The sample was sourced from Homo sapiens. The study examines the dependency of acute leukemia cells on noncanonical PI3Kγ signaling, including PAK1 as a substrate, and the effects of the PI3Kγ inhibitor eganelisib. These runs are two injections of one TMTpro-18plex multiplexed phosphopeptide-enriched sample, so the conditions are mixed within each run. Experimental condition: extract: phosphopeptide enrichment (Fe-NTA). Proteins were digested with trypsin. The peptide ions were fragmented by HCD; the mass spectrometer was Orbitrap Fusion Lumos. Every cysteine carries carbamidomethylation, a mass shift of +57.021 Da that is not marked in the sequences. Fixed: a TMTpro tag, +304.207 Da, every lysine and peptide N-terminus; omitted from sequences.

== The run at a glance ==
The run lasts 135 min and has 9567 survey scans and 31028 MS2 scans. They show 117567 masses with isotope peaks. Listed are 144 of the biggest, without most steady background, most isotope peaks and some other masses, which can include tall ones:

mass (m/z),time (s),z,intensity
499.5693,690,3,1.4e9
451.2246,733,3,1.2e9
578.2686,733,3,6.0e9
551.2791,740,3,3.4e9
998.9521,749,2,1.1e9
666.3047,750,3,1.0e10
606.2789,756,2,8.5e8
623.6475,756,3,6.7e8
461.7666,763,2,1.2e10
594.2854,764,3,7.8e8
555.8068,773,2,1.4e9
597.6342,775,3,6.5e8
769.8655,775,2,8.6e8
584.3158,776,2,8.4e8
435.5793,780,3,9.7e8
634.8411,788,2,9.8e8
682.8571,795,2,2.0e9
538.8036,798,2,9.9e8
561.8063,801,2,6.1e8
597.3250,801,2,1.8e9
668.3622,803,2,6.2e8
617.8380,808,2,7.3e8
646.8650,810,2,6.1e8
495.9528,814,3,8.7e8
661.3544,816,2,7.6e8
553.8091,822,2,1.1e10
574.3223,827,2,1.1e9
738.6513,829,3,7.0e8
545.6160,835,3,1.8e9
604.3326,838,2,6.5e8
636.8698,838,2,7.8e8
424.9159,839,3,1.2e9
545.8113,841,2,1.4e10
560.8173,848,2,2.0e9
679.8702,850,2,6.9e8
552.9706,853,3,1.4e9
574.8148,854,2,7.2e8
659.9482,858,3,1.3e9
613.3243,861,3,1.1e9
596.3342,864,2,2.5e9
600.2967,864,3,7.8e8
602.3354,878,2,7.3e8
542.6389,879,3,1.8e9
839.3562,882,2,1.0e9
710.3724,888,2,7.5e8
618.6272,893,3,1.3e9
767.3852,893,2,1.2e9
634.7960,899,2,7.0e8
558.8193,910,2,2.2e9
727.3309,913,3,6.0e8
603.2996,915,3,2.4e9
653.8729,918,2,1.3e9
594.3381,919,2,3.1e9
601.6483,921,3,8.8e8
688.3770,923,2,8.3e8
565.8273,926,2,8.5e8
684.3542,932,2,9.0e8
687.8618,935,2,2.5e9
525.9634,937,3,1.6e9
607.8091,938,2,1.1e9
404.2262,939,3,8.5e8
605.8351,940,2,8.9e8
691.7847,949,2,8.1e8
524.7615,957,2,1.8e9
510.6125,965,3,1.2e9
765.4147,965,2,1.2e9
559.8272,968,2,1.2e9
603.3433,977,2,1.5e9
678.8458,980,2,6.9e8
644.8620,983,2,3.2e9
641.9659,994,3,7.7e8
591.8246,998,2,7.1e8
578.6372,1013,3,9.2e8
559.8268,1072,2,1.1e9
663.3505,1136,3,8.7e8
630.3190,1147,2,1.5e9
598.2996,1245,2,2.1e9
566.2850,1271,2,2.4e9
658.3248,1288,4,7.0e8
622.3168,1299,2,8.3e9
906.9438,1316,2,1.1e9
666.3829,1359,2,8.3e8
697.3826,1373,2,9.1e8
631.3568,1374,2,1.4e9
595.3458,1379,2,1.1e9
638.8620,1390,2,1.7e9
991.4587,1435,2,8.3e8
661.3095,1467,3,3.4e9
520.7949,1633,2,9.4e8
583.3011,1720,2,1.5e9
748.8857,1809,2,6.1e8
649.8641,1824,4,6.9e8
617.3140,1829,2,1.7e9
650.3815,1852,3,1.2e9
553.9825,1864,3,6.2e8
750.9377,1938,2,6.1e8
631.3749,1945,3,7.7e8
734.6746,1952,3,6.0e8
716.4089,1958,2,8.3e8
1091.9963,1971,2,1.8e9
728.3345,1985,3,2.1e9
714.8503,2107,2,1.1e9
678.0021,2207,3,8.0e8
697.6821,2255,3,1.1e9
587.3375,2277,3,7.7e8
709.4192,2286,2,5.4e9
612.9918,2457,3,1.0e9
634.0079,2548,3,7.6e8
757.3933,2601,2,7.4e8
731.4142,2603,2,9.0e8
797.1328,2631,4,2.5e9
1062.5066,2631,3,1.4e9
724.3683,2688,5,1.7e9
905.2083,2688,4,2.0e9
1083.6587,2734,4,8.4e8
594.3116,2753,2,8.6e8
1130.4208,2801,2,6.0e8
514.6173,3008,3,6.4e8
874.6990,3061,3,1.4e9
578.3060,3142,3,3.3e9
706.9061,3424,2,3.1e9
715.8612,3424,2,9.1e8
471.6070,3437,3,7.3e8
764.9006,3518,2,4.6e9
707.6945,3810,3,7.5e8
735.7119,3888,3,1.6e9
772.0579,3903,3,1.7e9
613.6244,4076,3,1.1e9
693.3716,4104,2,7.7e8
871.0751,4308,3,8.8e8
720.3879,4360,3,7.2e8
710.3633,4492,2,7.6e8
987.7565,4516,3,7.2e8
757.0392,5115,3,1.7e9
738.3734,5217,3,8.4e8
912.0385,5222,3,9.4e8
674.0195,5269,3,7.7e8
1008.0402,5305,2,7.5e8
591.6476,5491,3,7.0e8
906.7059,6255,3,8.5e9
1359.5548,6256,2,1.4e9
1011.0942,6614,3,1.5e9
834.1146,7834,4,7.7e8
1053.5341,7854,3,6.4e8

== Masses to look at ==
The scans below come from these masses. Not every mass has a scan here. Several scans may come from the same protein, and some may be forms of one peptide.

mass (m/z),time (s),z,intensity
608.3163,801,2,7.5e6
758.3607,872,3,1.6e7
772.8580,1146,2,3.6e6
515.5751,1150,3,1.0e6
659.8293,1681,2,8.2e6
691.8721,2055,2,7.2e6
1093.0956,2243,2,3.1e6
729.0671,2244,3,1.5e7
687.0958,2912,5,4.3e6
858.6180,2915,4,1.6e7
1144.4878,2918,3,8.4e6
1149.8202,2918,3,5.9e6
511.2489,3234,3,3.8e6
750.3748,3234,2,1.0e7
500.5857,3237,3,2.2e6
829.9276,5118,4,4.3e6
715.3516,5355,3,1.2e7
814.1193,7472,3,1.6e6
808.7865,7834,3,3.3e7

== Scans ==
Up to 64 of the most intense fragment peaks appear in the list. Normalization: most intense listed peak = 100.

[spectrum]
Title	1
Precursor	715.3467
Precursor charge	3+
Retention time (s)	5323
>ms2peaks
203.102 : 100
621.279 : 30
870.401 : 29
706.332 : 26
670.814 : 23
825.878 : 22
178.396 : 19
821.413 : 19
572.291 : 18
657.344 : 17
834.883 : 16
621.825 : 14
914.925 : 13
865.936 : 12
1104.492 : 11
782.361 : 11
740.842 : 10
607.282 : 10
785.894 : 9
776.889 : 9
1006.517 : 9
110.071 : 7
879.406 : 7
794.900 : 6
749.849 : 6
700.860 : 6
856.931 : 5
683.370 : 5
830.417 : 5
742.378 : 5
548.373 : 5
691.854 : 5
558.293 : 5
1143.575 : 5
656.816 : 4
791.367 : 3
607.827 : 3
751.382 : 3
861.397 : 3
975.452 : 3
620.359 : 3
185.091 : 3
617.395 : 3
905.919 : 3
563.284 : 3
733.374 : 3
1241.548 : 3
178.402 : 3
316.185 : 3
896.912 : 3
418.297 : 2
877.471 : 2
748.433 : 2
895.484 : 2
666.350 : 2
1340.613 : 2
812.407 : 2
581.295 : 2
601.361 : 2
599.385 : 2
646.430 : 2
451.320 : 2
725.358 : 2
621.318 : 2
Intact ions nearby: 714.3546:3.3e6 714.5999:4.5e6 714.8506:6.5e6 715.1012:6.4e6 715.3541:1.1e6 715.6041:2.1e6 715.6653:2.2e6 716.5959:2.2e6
Annotation:
203.102 y2
316.185 y3
733.374 y8
418.297 b1
975.452 b5
1104.492 b6
1241.548 b7
621.279 b7++
1340.613 b8
670.814 b8++
706.332 b9++
749.849 b10++
879.406 b13++
914.925 b14++
185.091 y2-H2O
601.361 b3-H3PO4
748.433 b4-H3PO4
877.471 b5-H3PO4
1006.517 b6-H3PO4
1143.575 b7-H3PO4
572.291 b7-H3PO4++
621.825 b8-H3PO4++
657.344 b9-H3PO4++
700.860 b10-H3PO4++
740.842 b10-H2O++
751.382 b11-H3PO4++
791.367 b11-H2O++
794.900 b12-H3PO4++
834.883 b12-H2O++
830.417 b13-H3PO4++
870.401 b13-H2O++
865.936 b14-H3PO4++
905.919 b14-H2O++
110.071 imm. H
Peptide call: INS[Phospho]FEEHVASTSAALPS - 99%
From: 6-phosphofructo-2-kinase/fructose-2,6-bisphosphatase 3 (PFKFB3, Q16875)

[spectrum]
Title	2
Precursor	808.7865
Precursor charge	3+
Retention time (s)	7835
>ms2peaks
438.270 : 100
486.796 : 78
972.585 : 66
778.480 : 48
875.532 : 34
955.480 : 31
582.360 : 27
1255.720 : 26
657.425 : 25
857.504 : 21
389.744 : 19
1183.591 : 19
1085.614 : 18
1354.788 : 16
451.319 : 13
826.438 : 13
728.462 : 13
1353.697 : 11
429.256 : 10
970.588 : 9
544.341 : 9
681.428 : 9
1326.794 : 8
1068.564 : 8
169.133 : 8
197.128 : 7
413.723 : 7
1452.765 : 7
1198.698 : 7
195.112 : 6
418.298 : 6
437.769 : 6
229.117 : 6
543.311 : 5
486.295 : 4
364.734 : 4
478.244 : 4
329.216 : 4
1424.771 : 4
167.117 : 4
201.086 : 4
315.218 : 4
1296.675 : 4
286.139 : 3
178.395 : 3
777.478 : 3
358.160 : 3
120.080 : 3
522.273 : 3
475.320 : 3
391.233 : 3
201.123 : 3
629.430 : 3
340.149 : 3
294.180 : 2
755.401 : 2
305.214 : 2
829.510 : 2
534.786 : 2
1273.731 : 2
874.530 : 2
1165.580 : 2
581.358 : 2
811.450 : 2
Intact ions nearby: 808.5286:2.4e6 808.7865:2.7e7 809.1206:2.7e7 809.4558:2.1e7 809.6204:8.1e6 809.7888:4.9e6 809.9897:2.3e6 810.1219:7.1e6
Annotation:
451.319 y1
582.360 y2
681.428 y3
778.480 y4
389.744 y4++
875.532 y5
438.270 y5++
972.585 y6
486.796 y6++
418.298 b1
475.320 b2
755.401 b4
826.438 b5
955.480 b6
1068.564 b7
1183.591 b8
1296.675 b9
1353.697 b10
1452.765 b11
544.341 b3-H3PO4
657.425 b4-H3PO4
728.462 b5-H3PO4
857.504 b6-H3PO4
970.588 b7-H3PO4
1085.614 b8-H3PO4
1165.580 b8-H2O
1198.698 b9-H3PO4
1255.720 b10-H3PO4
1354.788 b11-H3PO4
1424.771 a11
167.117 internal-PP-CO
169.133 internal-VP-CO
195.112 internal-PP
197.128 internal-VP
201.086 internal-AE
201.123 internal-ID-CO
229.117 internal-ID
286.139 internal-DLG
294.180 internal-VPP
340.149 internal-EID-H2O
358.160 internal-EID
391.233 internal-VPPP
522.273 internal-PPPVM
305.214 whole tag
Peptide call: LGS[Phospho]IAEIDLGVPPPVMK - 99%
From: Serrate RNA effector molecule homolog (SRRT, Q9BXP5)

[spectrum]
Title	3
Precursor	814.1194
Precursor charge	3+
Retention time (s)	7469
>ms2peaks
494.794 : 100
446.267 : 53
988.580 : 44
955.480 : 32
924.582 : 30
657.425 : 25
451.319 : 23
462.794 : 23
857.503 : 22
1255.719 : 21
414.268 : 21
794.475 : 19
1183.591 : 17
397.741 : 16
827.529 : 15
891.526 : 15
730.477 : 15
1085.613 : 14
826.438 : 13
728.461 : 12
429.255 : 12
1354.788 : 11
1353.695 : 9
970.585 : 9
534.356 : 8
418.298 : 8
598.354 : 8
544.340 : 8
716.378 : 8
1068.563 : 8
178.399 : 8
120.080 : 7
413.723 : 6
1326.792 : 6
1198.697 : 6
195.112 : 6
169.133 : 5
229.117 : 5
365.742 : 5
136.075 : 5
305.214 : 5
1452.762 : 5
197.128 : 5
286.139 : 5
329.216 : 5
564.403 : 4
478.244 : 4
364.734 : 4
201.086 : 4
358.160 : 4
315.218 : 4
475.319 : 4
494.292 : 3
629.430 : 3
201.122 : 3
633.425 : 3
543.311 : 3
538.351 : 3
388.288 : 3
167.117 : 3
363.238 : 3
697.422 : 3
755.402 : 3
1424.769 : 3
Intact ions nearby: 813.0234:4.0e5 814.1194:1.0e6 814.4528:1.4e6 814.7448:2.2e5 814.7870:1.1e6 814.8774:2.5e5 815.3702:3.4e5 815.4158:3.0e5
Against scan 2, the neutral mass is about 16.00 Da heavier. The peaks in common include scan 2's b4, b5, b6, b7, b8, b10, b11 and y1. Moved by the same mass, divided by the ion's charge: scan 2's y2 to 598.354, y3 to 697.422, y4 to 794.475, y4++ to 397.741, y5 to 891.526.
Annotation:
451.319 y1
598.354 y2
697.422 y3
794.475 y4
397.741 y4++
891.526 y5
446.267 y5++
988.580 y6
494.794 y6++
418.298 b1
475.319 b2
755.402 b4
826.438 b5
955.480 b6
1068.563 b7
1183.591 b8
1353.695 b10
1452.762 b11
534.356 y2-CH4SO
633.425 y3-CH4SO
730.477 y4-CH4SO
365.742 y4-CH4SO++
827.529 y5-CH4SO
414.268 y5-CH4SO++
924.582 y6-CH4SO
462.794 y6-CH4SO++
544.340 b3-H3PO4
657.425 b4-H3PO4
728.461 b5-H3PO4
857.503 b6-H3PO4
970.585 b7-H3PO4
1085.613 b8-H3PO4
1198.697 b9-H3PO4
1255.719 b10-H3PO4
1354.788 b11-H3PO4
1424.769 a11
167.117 internal-PP-CO
169.133 internal-VP-CO
195.112 internal-PP
197.128 internal-VP
201.086 internal-AE
201.122 internal-ID-CO
229.117 internal-ID
286.139 internal-DLG
358.160 internal-EID
305.214 whole tag
Peptide call: LGS[Phospho]IAEIDLGVPPPVM[Oxidation]K - 99%
From: Serrate RNA effector molecule homolog (SRRT, Q9BXP5)

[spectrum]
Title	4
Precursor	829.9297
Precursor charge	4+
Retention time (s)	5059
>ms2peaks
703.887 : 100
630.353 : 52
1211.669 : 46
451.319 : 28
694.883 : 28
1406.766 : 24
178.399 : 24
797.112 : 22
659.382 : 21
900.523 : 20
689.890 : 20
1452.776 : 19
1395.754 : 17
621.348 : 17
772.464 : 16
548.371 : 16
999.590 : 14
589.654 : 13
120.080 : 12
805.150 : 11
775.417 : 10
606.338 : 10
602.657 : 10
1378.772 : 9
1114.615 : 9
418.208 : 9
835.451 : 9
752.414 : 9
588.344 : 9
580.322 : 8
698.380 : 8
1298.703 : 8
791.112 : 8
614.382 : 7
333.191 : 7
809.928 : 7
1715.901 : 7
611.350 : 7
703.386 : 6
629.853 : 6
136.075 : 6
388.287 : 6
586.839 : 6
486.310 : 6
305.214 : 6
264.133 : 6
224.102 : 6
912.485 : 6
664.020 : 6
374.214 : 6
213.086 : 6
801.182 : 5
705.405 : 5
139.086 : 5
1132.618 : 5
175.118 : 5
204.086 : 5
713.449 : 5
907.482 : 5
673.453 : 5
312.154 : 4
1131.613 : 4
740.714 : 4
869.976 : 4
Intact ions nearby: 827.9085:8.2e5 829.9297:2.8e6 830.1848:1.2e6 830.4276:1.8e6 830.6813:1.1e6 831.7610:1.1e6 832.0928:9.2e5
Annotation:
175.118 y1
374.214 y3
588.344 y5
659.382 y6
772.464 y7
900.523 y8
999.590 y9
1114.615 y10
1211.669 y11
606.338 y11++
1298.703 y12
1395.754 y13
698.380 y13++
1452.776 y14
775.417 y15++
586.839 b8++
630.353 b9++
1406.766 b10
703.887 b10++
752.414 b11++
809.928 y16-H3PO4++
1715.901 y17-H3PO4
621.348 b9-H2O++
694.883 b10-H2O++
835.451 b13-H3PO4++
912.485 b15-H3PO4++
1378.772 a10
213.086 internal-PD
312.154 internal-PDV
120.080 imm. F
305.214 whole tag
Peptide call: LRPQSAQSSFPPS[Phospho]PGPSPDVQLATLAQR - 99%
From: Lipid droplet-regulating VLDL assembly factor AUP1 (AUP1, Q9Y679)

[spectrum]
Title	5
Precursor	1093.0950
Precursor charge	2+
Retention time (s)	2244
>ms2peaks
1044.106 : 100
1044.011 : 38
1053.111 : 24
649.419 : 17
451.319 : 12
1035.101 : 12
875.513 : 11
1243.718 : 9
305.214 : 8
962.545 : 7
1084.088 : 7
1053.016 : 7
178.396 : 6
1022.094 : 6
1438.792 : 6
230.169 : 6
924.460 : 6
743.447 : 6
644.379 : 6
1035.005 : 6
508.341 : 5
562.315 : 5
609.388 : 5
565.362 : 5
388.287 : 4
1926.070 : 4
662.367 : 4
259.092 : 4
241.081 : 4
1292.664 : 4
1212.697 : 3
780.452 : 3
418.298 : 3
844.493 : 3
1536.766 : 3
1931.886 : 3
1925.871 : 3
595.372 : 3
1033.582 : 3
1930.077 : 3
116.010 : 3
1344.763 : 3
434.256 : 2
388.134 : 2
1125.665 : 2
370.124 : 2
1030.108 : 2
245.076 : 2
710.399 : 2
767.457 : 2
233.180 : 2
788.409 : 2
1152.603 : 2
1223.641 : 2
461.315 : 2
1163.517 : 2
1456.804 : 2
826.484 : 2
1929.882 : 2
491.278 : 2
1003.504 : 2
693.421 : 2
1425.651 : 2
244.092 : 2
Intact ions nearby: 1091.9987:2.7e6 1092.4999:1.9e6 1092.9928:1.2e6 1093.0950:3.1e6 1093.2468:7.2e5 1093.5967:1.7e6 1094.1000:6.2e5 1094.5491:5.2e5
Annotation:
451.319 y1
649.419 y3
875.513 y5
962.545 y6
1033.582 y7
1243.718 y9
1344.763 y10
461.315 b1
1152.603 b7
1223.641 b8
1536.766 b11
644.379 b3-H3PO4
743.447 b4-H3PO4
844.493 b5-H3PO4
924.460 b5-H2O
1125.665 b8-H3PO4
1212.697 b9-H3PO4
1292.664 b9-H2O
1438.792 b11-H3PO4
1044.106 precursor-H3PO4++
1084.088 precursor-H2O++
305.214 whole tag
Peptide call: RNS[Phospho]VTPLASPEPTK - 98%
From: 6-phosphofructo-2-kinase/fructose-2,6-bisphosphatase 3 (PFKFB3, Q16875)

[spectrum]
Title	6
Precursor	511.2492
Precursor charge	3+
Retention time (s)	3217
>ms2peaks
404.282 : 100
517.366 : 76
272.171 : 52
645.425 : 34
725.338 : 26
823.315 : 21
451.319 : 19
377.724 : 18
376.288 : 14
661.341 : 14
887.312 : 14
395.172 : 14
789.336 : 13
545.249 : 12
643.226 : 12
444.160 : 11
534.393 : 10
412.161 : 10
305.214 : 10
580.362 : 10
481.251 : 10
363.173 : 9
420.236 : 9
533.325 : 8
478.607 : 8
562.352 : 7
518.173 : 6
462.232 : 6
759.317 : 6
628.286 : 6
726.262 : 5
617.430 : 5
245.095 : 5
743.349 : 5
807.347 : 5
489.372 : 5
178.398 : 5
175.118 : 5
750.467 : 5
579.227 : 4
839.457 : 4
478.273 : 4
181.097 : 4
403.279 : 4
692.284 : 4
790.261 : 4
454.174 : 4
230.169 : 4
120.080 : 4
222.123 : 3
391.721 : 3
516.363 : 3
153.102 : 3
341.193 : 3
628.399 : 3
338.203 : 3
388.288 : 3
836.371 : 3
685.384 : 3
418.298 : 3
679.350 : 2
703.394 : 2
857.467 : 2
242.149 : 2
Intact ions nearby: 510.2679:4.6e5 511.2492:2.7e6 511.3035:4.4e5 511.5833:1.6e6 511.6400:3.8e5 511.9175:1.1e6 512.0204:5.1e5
Annotation:
175.118 y1
272.171 y2
643.226 y5
790.261 y6
887.312 y7
444.160 y7++
404.282 b1
517.366 b2
645.425 b3
341.193 y3-H3PO4
545.249 y5-H3PO4
579.227 y5-CH4SO
692.284 y6-H3PO4
726.262 y6-CH4SO
789.336 y7-H3PO4
823.315 y7-CH4SO
395.172 y7-H3PO4++
412.161 y7-CH4SO++
628.399 b3-NH3
376.288 a1
489.372 a2
617.430 a3
242.149 internal-IQ
245.095 internal-PM[Oxidation]
305.214 whole tag
Peptide call: VIQPM[Oxidation]GM[Oxidation]S[Phospho]PR - 99%
From: Chaperone Ric-8A (RIC8A, Q9NPQ8)

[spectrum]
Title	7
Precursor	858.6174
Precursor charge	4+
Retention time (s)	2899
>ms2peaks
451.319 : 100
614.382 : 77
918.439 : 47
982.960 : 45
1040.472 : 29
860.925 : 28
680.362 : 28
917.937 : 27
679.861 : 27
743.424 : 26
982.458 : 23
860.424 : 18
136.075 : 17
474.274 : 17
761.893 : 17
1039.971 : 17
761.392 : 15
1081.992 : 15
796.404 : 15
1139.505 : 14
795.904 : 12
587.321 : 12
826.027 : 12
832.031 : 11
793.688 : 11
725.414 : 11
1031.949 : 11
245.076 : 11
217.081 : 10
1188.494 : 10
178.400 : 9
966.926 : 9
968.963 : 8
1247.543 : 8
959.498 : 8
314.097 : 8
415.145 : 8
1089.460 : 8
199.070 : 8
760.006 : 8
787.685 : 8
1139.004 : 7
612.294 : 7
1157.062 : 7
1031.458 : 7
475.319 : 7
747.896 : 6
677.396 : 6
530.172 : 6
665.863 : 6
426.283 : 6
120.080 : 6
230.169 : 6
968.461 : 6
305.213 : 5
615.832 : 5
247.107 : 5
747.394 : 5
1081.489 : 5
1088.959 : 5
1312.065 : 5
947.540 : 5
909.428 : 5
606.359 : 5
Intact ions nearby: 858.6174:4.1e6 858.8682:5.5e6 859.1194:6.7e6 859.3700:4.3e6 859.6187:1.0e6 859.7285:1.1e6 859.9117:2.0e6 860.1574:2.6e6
Annotation:
451.319 y1
614.382 y2
743.424 y3
959.498 y5
475.319 b2
606.359 b3
677.396 b4
947.540 b7
474.274 b7++
587.321 b9++
615.832 b10++
679.861 b11++
761.392 b12++
966.926 b15++
1088.959 b17++
725.414 y3-H2O
795.904 b13-H3PO4++
860.424 b14-H3PO4++
917.937 b15-H3PO4++
982.458 b16-H3PO4++
1039.971 b17-H3PO4++
199.070 internal-DT-H2O
217.081 internal-DT
245.076 internal-ED
136.075 imm. Y
305.213 whole tag
680.362 b11++ isotope
761.893 b12++ isotope
796.404 b13-H3PO4++ isotope
860.925 b14-H3PO4++ isotope
918.439 b15-H3PO4++ isotope
982.960 b16-H3PO4++ isotope
1040.472 b17-H3PO4++ isotope
1089.460 b17++ isotope
Peptide call: GLMAGGRPEGQYS[Phospho]EDEDT[Phospho]DTDEYK - 85%; else GLMAGGRPEGQYS[Phospho]EDEDTDT[Phospho]DEYK - 10%
From: Chaperone Ric-8A (RIC8A, Q9NPQ8)

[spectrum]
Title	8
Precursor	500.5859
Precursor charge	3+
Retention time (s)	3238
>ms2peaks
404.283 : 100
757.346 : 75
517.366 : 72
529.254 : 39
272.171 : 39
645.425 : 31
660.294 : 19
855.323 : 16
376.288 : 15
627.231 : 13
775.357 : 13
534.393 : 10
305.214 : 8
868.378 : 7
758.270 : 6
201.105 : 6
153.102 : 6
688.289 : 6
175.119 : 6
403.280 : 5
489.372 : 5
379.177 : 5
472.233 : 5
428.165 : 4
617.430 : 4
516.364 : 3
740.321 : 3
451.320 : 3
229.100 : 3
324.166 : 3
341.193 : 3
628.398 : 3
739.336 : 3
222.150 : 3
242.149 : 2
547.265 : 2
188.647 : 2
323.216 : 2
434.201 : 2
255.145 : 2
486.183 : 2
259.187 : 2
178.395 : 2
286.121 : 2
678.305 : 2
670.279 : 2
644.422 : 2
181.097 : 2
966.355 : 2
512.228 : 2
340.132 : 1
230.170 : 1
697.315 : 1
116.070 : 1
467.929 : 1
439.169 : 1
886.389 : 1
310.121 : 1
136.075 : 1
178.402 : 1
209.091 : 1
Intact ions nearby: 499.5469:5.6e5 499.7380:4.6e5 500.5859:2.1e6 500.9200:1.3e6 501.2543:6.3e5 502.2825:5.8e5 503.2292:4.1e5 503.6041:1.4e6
Relative to scan 6, the neutral mass is about 31.99 Da lighter. Shared peaks include that scan's b1, b2, b3, y1 and y2. Moved by the same mass, divided by the ion's charge: that scan's y6 to 758.270, y7 to 855.323, y7++ to 428.165.
Annotation:
175.119 y1
272.171 y2
439.169 y3
627.231 y5
758.270 y6
855.323 y7
428.165 y7++
404.283 b1
517.366 b2
645.425 b3
255.145 y2-NH3
341.193 y3-H3PO4
472.233 y4-H3PO4
529.254 y5-H3PO4
660.294 y6-H3PO4
757.346 y7-H3PO4
379.177 y7-H3PO4++
966.355 y8-NH3
628.398 b3-NH3
376.288 a1
489.372 a2
617.430 a3
467.929 precursor-H3PO4+++
201.105 internal-PM-CO
229.100 internal-PM
242.149 internal-IQ
286.121 internal-PMG
305.214 whole tag
Peptide call: VIQPMGMS[Phospho]PR - 99%
From: Chaperone Ric-8A (RIC8A, Q9NPQ8)

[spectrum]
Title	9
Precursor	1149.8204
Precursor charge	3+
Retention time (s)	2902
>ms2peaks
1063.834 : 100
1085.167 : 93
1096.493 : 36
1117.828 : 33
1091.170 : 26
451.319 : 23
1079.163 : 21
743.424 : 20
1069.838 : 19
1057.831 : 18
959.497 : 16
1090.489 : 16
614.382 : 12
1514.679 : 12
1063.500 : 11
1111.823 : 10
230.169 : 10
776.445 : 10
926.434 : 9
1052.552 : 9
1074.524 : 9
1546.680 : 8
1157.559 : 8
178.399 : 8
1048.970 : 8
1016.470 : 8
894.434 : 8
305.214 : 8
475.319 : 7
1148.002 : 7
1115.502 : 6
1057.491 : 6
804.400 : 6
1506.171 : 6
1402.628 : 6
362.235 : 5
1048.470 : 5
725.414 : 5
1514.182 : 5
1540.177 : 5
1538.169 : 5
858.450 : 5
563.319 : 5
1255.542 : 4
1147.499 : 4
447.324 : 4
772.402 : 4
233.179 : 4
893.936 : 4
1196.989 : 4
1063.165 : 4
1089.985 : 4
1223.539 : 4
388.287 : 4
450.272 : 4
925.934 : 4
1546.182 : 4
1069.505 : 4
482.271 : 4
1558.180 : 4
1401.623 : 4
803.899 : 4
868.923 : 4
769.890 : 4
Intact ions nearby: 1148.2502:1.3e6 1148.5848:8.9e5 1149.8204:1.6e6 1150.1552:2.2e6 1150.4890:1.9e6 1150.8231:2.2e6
Against scan 7, this peptide measures about 16.00 Da heavier. Recurring here: that scan's b2, y1, y2, y3 and y5. Shifted by that mass, divided by the ion's charge: scan 7's b7++ to 482.271.
Annotation:
451.319 y1
614.382 y2
743.424 y3
858.450 y4
959.497 y5
1074.524 y6
1255.542 y7
362.235 b1
475.319 b2
482.271 b7++
725.414 y3-H2O
1057.491 y6-NH3
1157.559 y7-H3PO4
1401.623 y9-H3PO4
803.899 b13-H3PO4++
925.934 b15-H3PO4++
447.324 a2
305.214 whole tag
804.400 b13-H3PO4++ isotope
1402.628 y9-H3PO4 isotope
Peptide call: GLM[Oxidation]AGGRPEGQYS[Phospho]EDEDT[Phospho]DTDEYK - 98%
From: Chaperone Ric-8A (RIC8A, Q9NPQ8)

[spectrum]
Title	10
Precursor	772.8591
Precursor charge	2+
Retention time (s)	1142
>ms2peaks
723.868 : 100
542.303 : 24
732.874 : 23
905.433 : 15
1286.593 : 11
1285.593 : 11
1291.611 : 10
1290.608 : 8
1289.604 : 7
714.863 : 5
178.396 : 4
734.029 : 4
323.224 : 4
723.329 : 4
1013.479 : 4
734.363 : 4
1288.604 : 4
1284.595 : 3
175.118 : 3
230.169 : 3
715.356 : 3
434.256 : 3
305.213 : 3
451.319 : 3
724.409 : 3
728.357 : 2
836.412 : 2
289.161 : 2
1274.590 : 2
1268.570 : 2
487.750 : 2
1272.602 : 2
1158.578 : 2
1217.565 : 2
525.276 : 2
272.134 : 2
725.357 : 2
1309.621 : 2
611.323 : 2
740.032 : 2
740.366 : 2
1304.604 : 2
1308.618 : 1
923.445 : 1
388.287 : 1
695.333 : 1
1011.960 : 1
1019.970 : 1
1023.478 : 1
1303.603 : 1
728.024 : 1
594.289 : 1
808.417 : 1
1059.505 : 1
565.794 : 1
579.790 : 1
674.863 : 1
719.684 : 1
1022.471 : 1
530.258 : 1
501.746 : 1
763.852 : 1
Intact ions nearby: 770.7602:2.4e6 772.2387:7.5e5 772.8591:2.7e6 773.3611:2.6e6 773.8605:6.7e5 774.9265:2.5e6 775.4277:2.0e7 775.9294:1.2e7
Annotation:
175.118 y1
289.161 y2
542.303 y5
434.256 b1
594.289 b2
723.329 b3
836.412 b4
272.134 y2-NH3
525.276 y5-NH3
611.323 y6-H3PO4
724.409 y7-H3PO4
1013.479 y9-H3PO4
905.433 b5-H3PO4
1059.505 b7-H3PO4
1158.578 b8-H3PO4
695.333 a3
808.417 a4
723.868 precursor-H3PO4++
763.852 precursor-H2O++
305.213 whole tag
Peptide call: ECELS[Phospho]PGVNR - 99%
From: Serrate RNA effector molecule homolog (SRRT, Q9BXP5)

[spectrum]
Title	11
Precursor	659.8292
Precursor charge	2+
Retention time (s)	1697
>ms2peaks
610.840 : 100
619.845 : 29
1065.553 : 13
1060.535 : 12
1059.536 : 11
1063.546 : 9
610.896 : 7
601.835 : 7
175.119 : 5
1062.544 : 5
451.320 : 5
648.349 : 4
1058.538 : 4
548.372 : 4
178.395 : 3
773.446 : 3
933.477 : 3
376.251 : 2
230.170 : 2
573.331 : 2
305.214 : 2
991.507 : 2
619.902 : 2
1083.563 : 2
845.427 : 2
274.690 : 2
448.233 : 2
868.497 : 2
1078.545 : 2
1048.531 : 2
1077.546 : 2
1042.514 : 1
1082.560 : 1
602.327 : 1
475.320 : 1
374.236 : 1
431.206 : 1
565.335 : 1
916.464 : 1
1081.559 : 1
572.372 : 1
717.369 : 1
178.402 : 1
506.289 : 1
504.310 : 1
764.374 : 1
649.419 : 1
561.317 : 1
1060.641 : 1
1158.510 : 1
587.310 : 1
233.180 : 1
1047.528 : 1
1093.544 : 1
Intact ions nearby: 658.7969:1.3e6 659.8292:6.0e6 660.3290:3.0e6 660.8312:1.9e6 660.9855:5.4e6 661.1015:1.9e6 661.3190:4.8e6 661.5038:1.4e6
Annotation:
175.119 y1
448.233 y3
561.317 y4
648.349 y5
376.251 b1
504.310 b2
431.206 y3-NH3
717.369 y6-H3PO4
845.427 y7-H3PO4
573.331 b3-H3PO4
773.446 b5-H3PO4
933.477 b6-H3PO4
610.840 precursor-H3PO4++
305.214 whole tag
Peptide call: AQS[Phospho]SLCLR - 98%
From: Coiled-coil domain-containing protein 88B (CCDC88B, A6NC98)

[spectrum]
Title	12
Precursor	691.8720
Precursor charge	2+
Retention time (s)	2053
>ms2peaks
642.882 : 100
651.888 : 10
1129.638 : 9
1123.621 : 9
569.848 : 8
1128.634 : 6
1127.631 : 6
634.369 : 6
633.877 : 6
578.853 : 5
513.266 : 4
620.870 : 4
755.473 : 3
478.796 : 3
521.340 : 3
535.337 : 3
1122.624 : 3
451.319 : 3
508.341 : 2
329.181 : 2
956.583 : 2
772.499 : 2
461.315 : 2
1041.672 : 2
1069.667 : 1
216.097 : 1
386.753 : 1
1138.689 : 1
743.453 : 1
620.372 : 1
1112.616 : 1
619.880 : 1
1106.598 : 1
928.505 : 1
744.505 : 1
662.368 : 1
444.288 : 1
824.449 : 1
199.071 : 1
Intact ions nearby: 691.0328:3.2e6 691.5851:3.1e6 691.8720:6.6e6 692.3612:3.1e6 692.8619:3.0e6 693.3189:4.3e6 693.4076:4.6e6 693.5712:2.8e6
Annotation:
461.315 b1
772.499 b4
386.753 b4++
956.583 b6
478.796 b6++
1069.667 b7
535.337 b7++
216.097 y2-H3PO4
329.181 y3-H3PO4
513.266 y5-H3PO4
824.449 y8-H3PO4
755.473 b4-NH3
1138.689 b8-H3PO4
569.848 b8-H3PO4++
744.505 a4
1041.672 a7
642.882 precursor-H3PO4++
Peptide call: RPLTPSLS[Phospho]Q - 99%
From: Coiled-coil domain-containing protein 88B (CCDC88B, A6NC98)

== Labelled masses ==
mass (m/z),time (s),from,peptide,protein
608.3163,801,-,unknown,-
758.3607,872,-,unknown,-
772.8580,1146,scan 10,ECELS[Phospho]PGVNR,SRRT
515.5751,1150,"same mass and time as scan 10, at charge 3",ECELS[Phospho]PGVNR,SRRT
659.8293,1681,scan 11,AQS[Phospho]SLCLR,CCDC88B
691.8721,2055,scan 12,RPLTPSLS[Phospho]Q,CCDC88B
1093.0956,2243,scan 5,RNS[Phospho]VTPLASPEPTK,PFKFB3
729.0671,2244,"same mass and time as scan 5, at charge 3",RNS[Phospho]VTPLASPEPTK,PFKFB3
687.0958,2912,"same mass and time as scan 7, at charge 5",GLMAGGRPEGQYS[Phospho]EDEDT[Phospho]DTDEYK (site uncertain),RIC8A
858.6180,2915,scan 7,GLMAGGRPEGQYS[Phospho]EDEDT[Phospho]DTDEYK (site uncertain),RIC8A
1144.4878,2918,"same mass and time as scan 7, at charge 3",GLMAGGRPEGQYS[Phospho]EDEDT[Phospho]DTDEYK (site uncertain),RIC8A
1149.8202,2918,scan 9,GLM[Oxidation]AGGRPEGQYS[Phospho]EDEDT[Phospho]DTDEYK,RIC8A
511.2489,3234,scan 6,VIQPM[Oxidation]GM[Oxidation]S[Phospho]PR,RIC8A
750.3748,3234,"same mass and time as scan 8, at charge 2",VIQPMGMS[Phospho]PR,RIC8A
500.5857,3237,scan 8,VIQPMGMS[Phospho]PR,RIC8A
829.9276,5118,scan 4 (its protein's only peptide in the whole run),LRPQSAQSSFPPS[Phospho]PGPSPDVQLATLAQR,AUP1 (rests on one peptide)
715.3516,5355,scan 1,INS[Phospho]FEEHVASTSAALPS,PFKFB3
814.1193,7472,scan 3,LGS[Phospho]IAEIDLGVPPPVM[Oxidation]K,SRRT
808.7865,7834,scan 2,LGS[Phospho]IAEIDLGVPPPVMK,SRRT

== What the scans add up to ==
- Scans 1 and 5: 2 peptides of 6-phosphofructo-2-kinase/fructose-2,6-bisphosphatase 3 (PFKFB3, Q16875). These scans cover residues 459-472 and 476-492 of its 520 residues.
- Scans 2, 3 and 10: 2 peptides of Serrate RNA effector molecule homolog (SRRT, Q9BXP5). These scans cover residues 134-150 and 489-498 of its 876 residues.
- Scans 6, 7, 8 and 9: 2 peptides of Chaperone Ric-8A (RIC8A, Q9NPQ8). These scans cover residues 424-447 and 495-504 of its 531 residues.
- Scans 11 and 12: 2 peptides of Coiled-coil domain-containing protein 88B (CCDC88B, A6NC98). These scans cover residues 1377-1384 and 1468-1476 of its 1476 residues.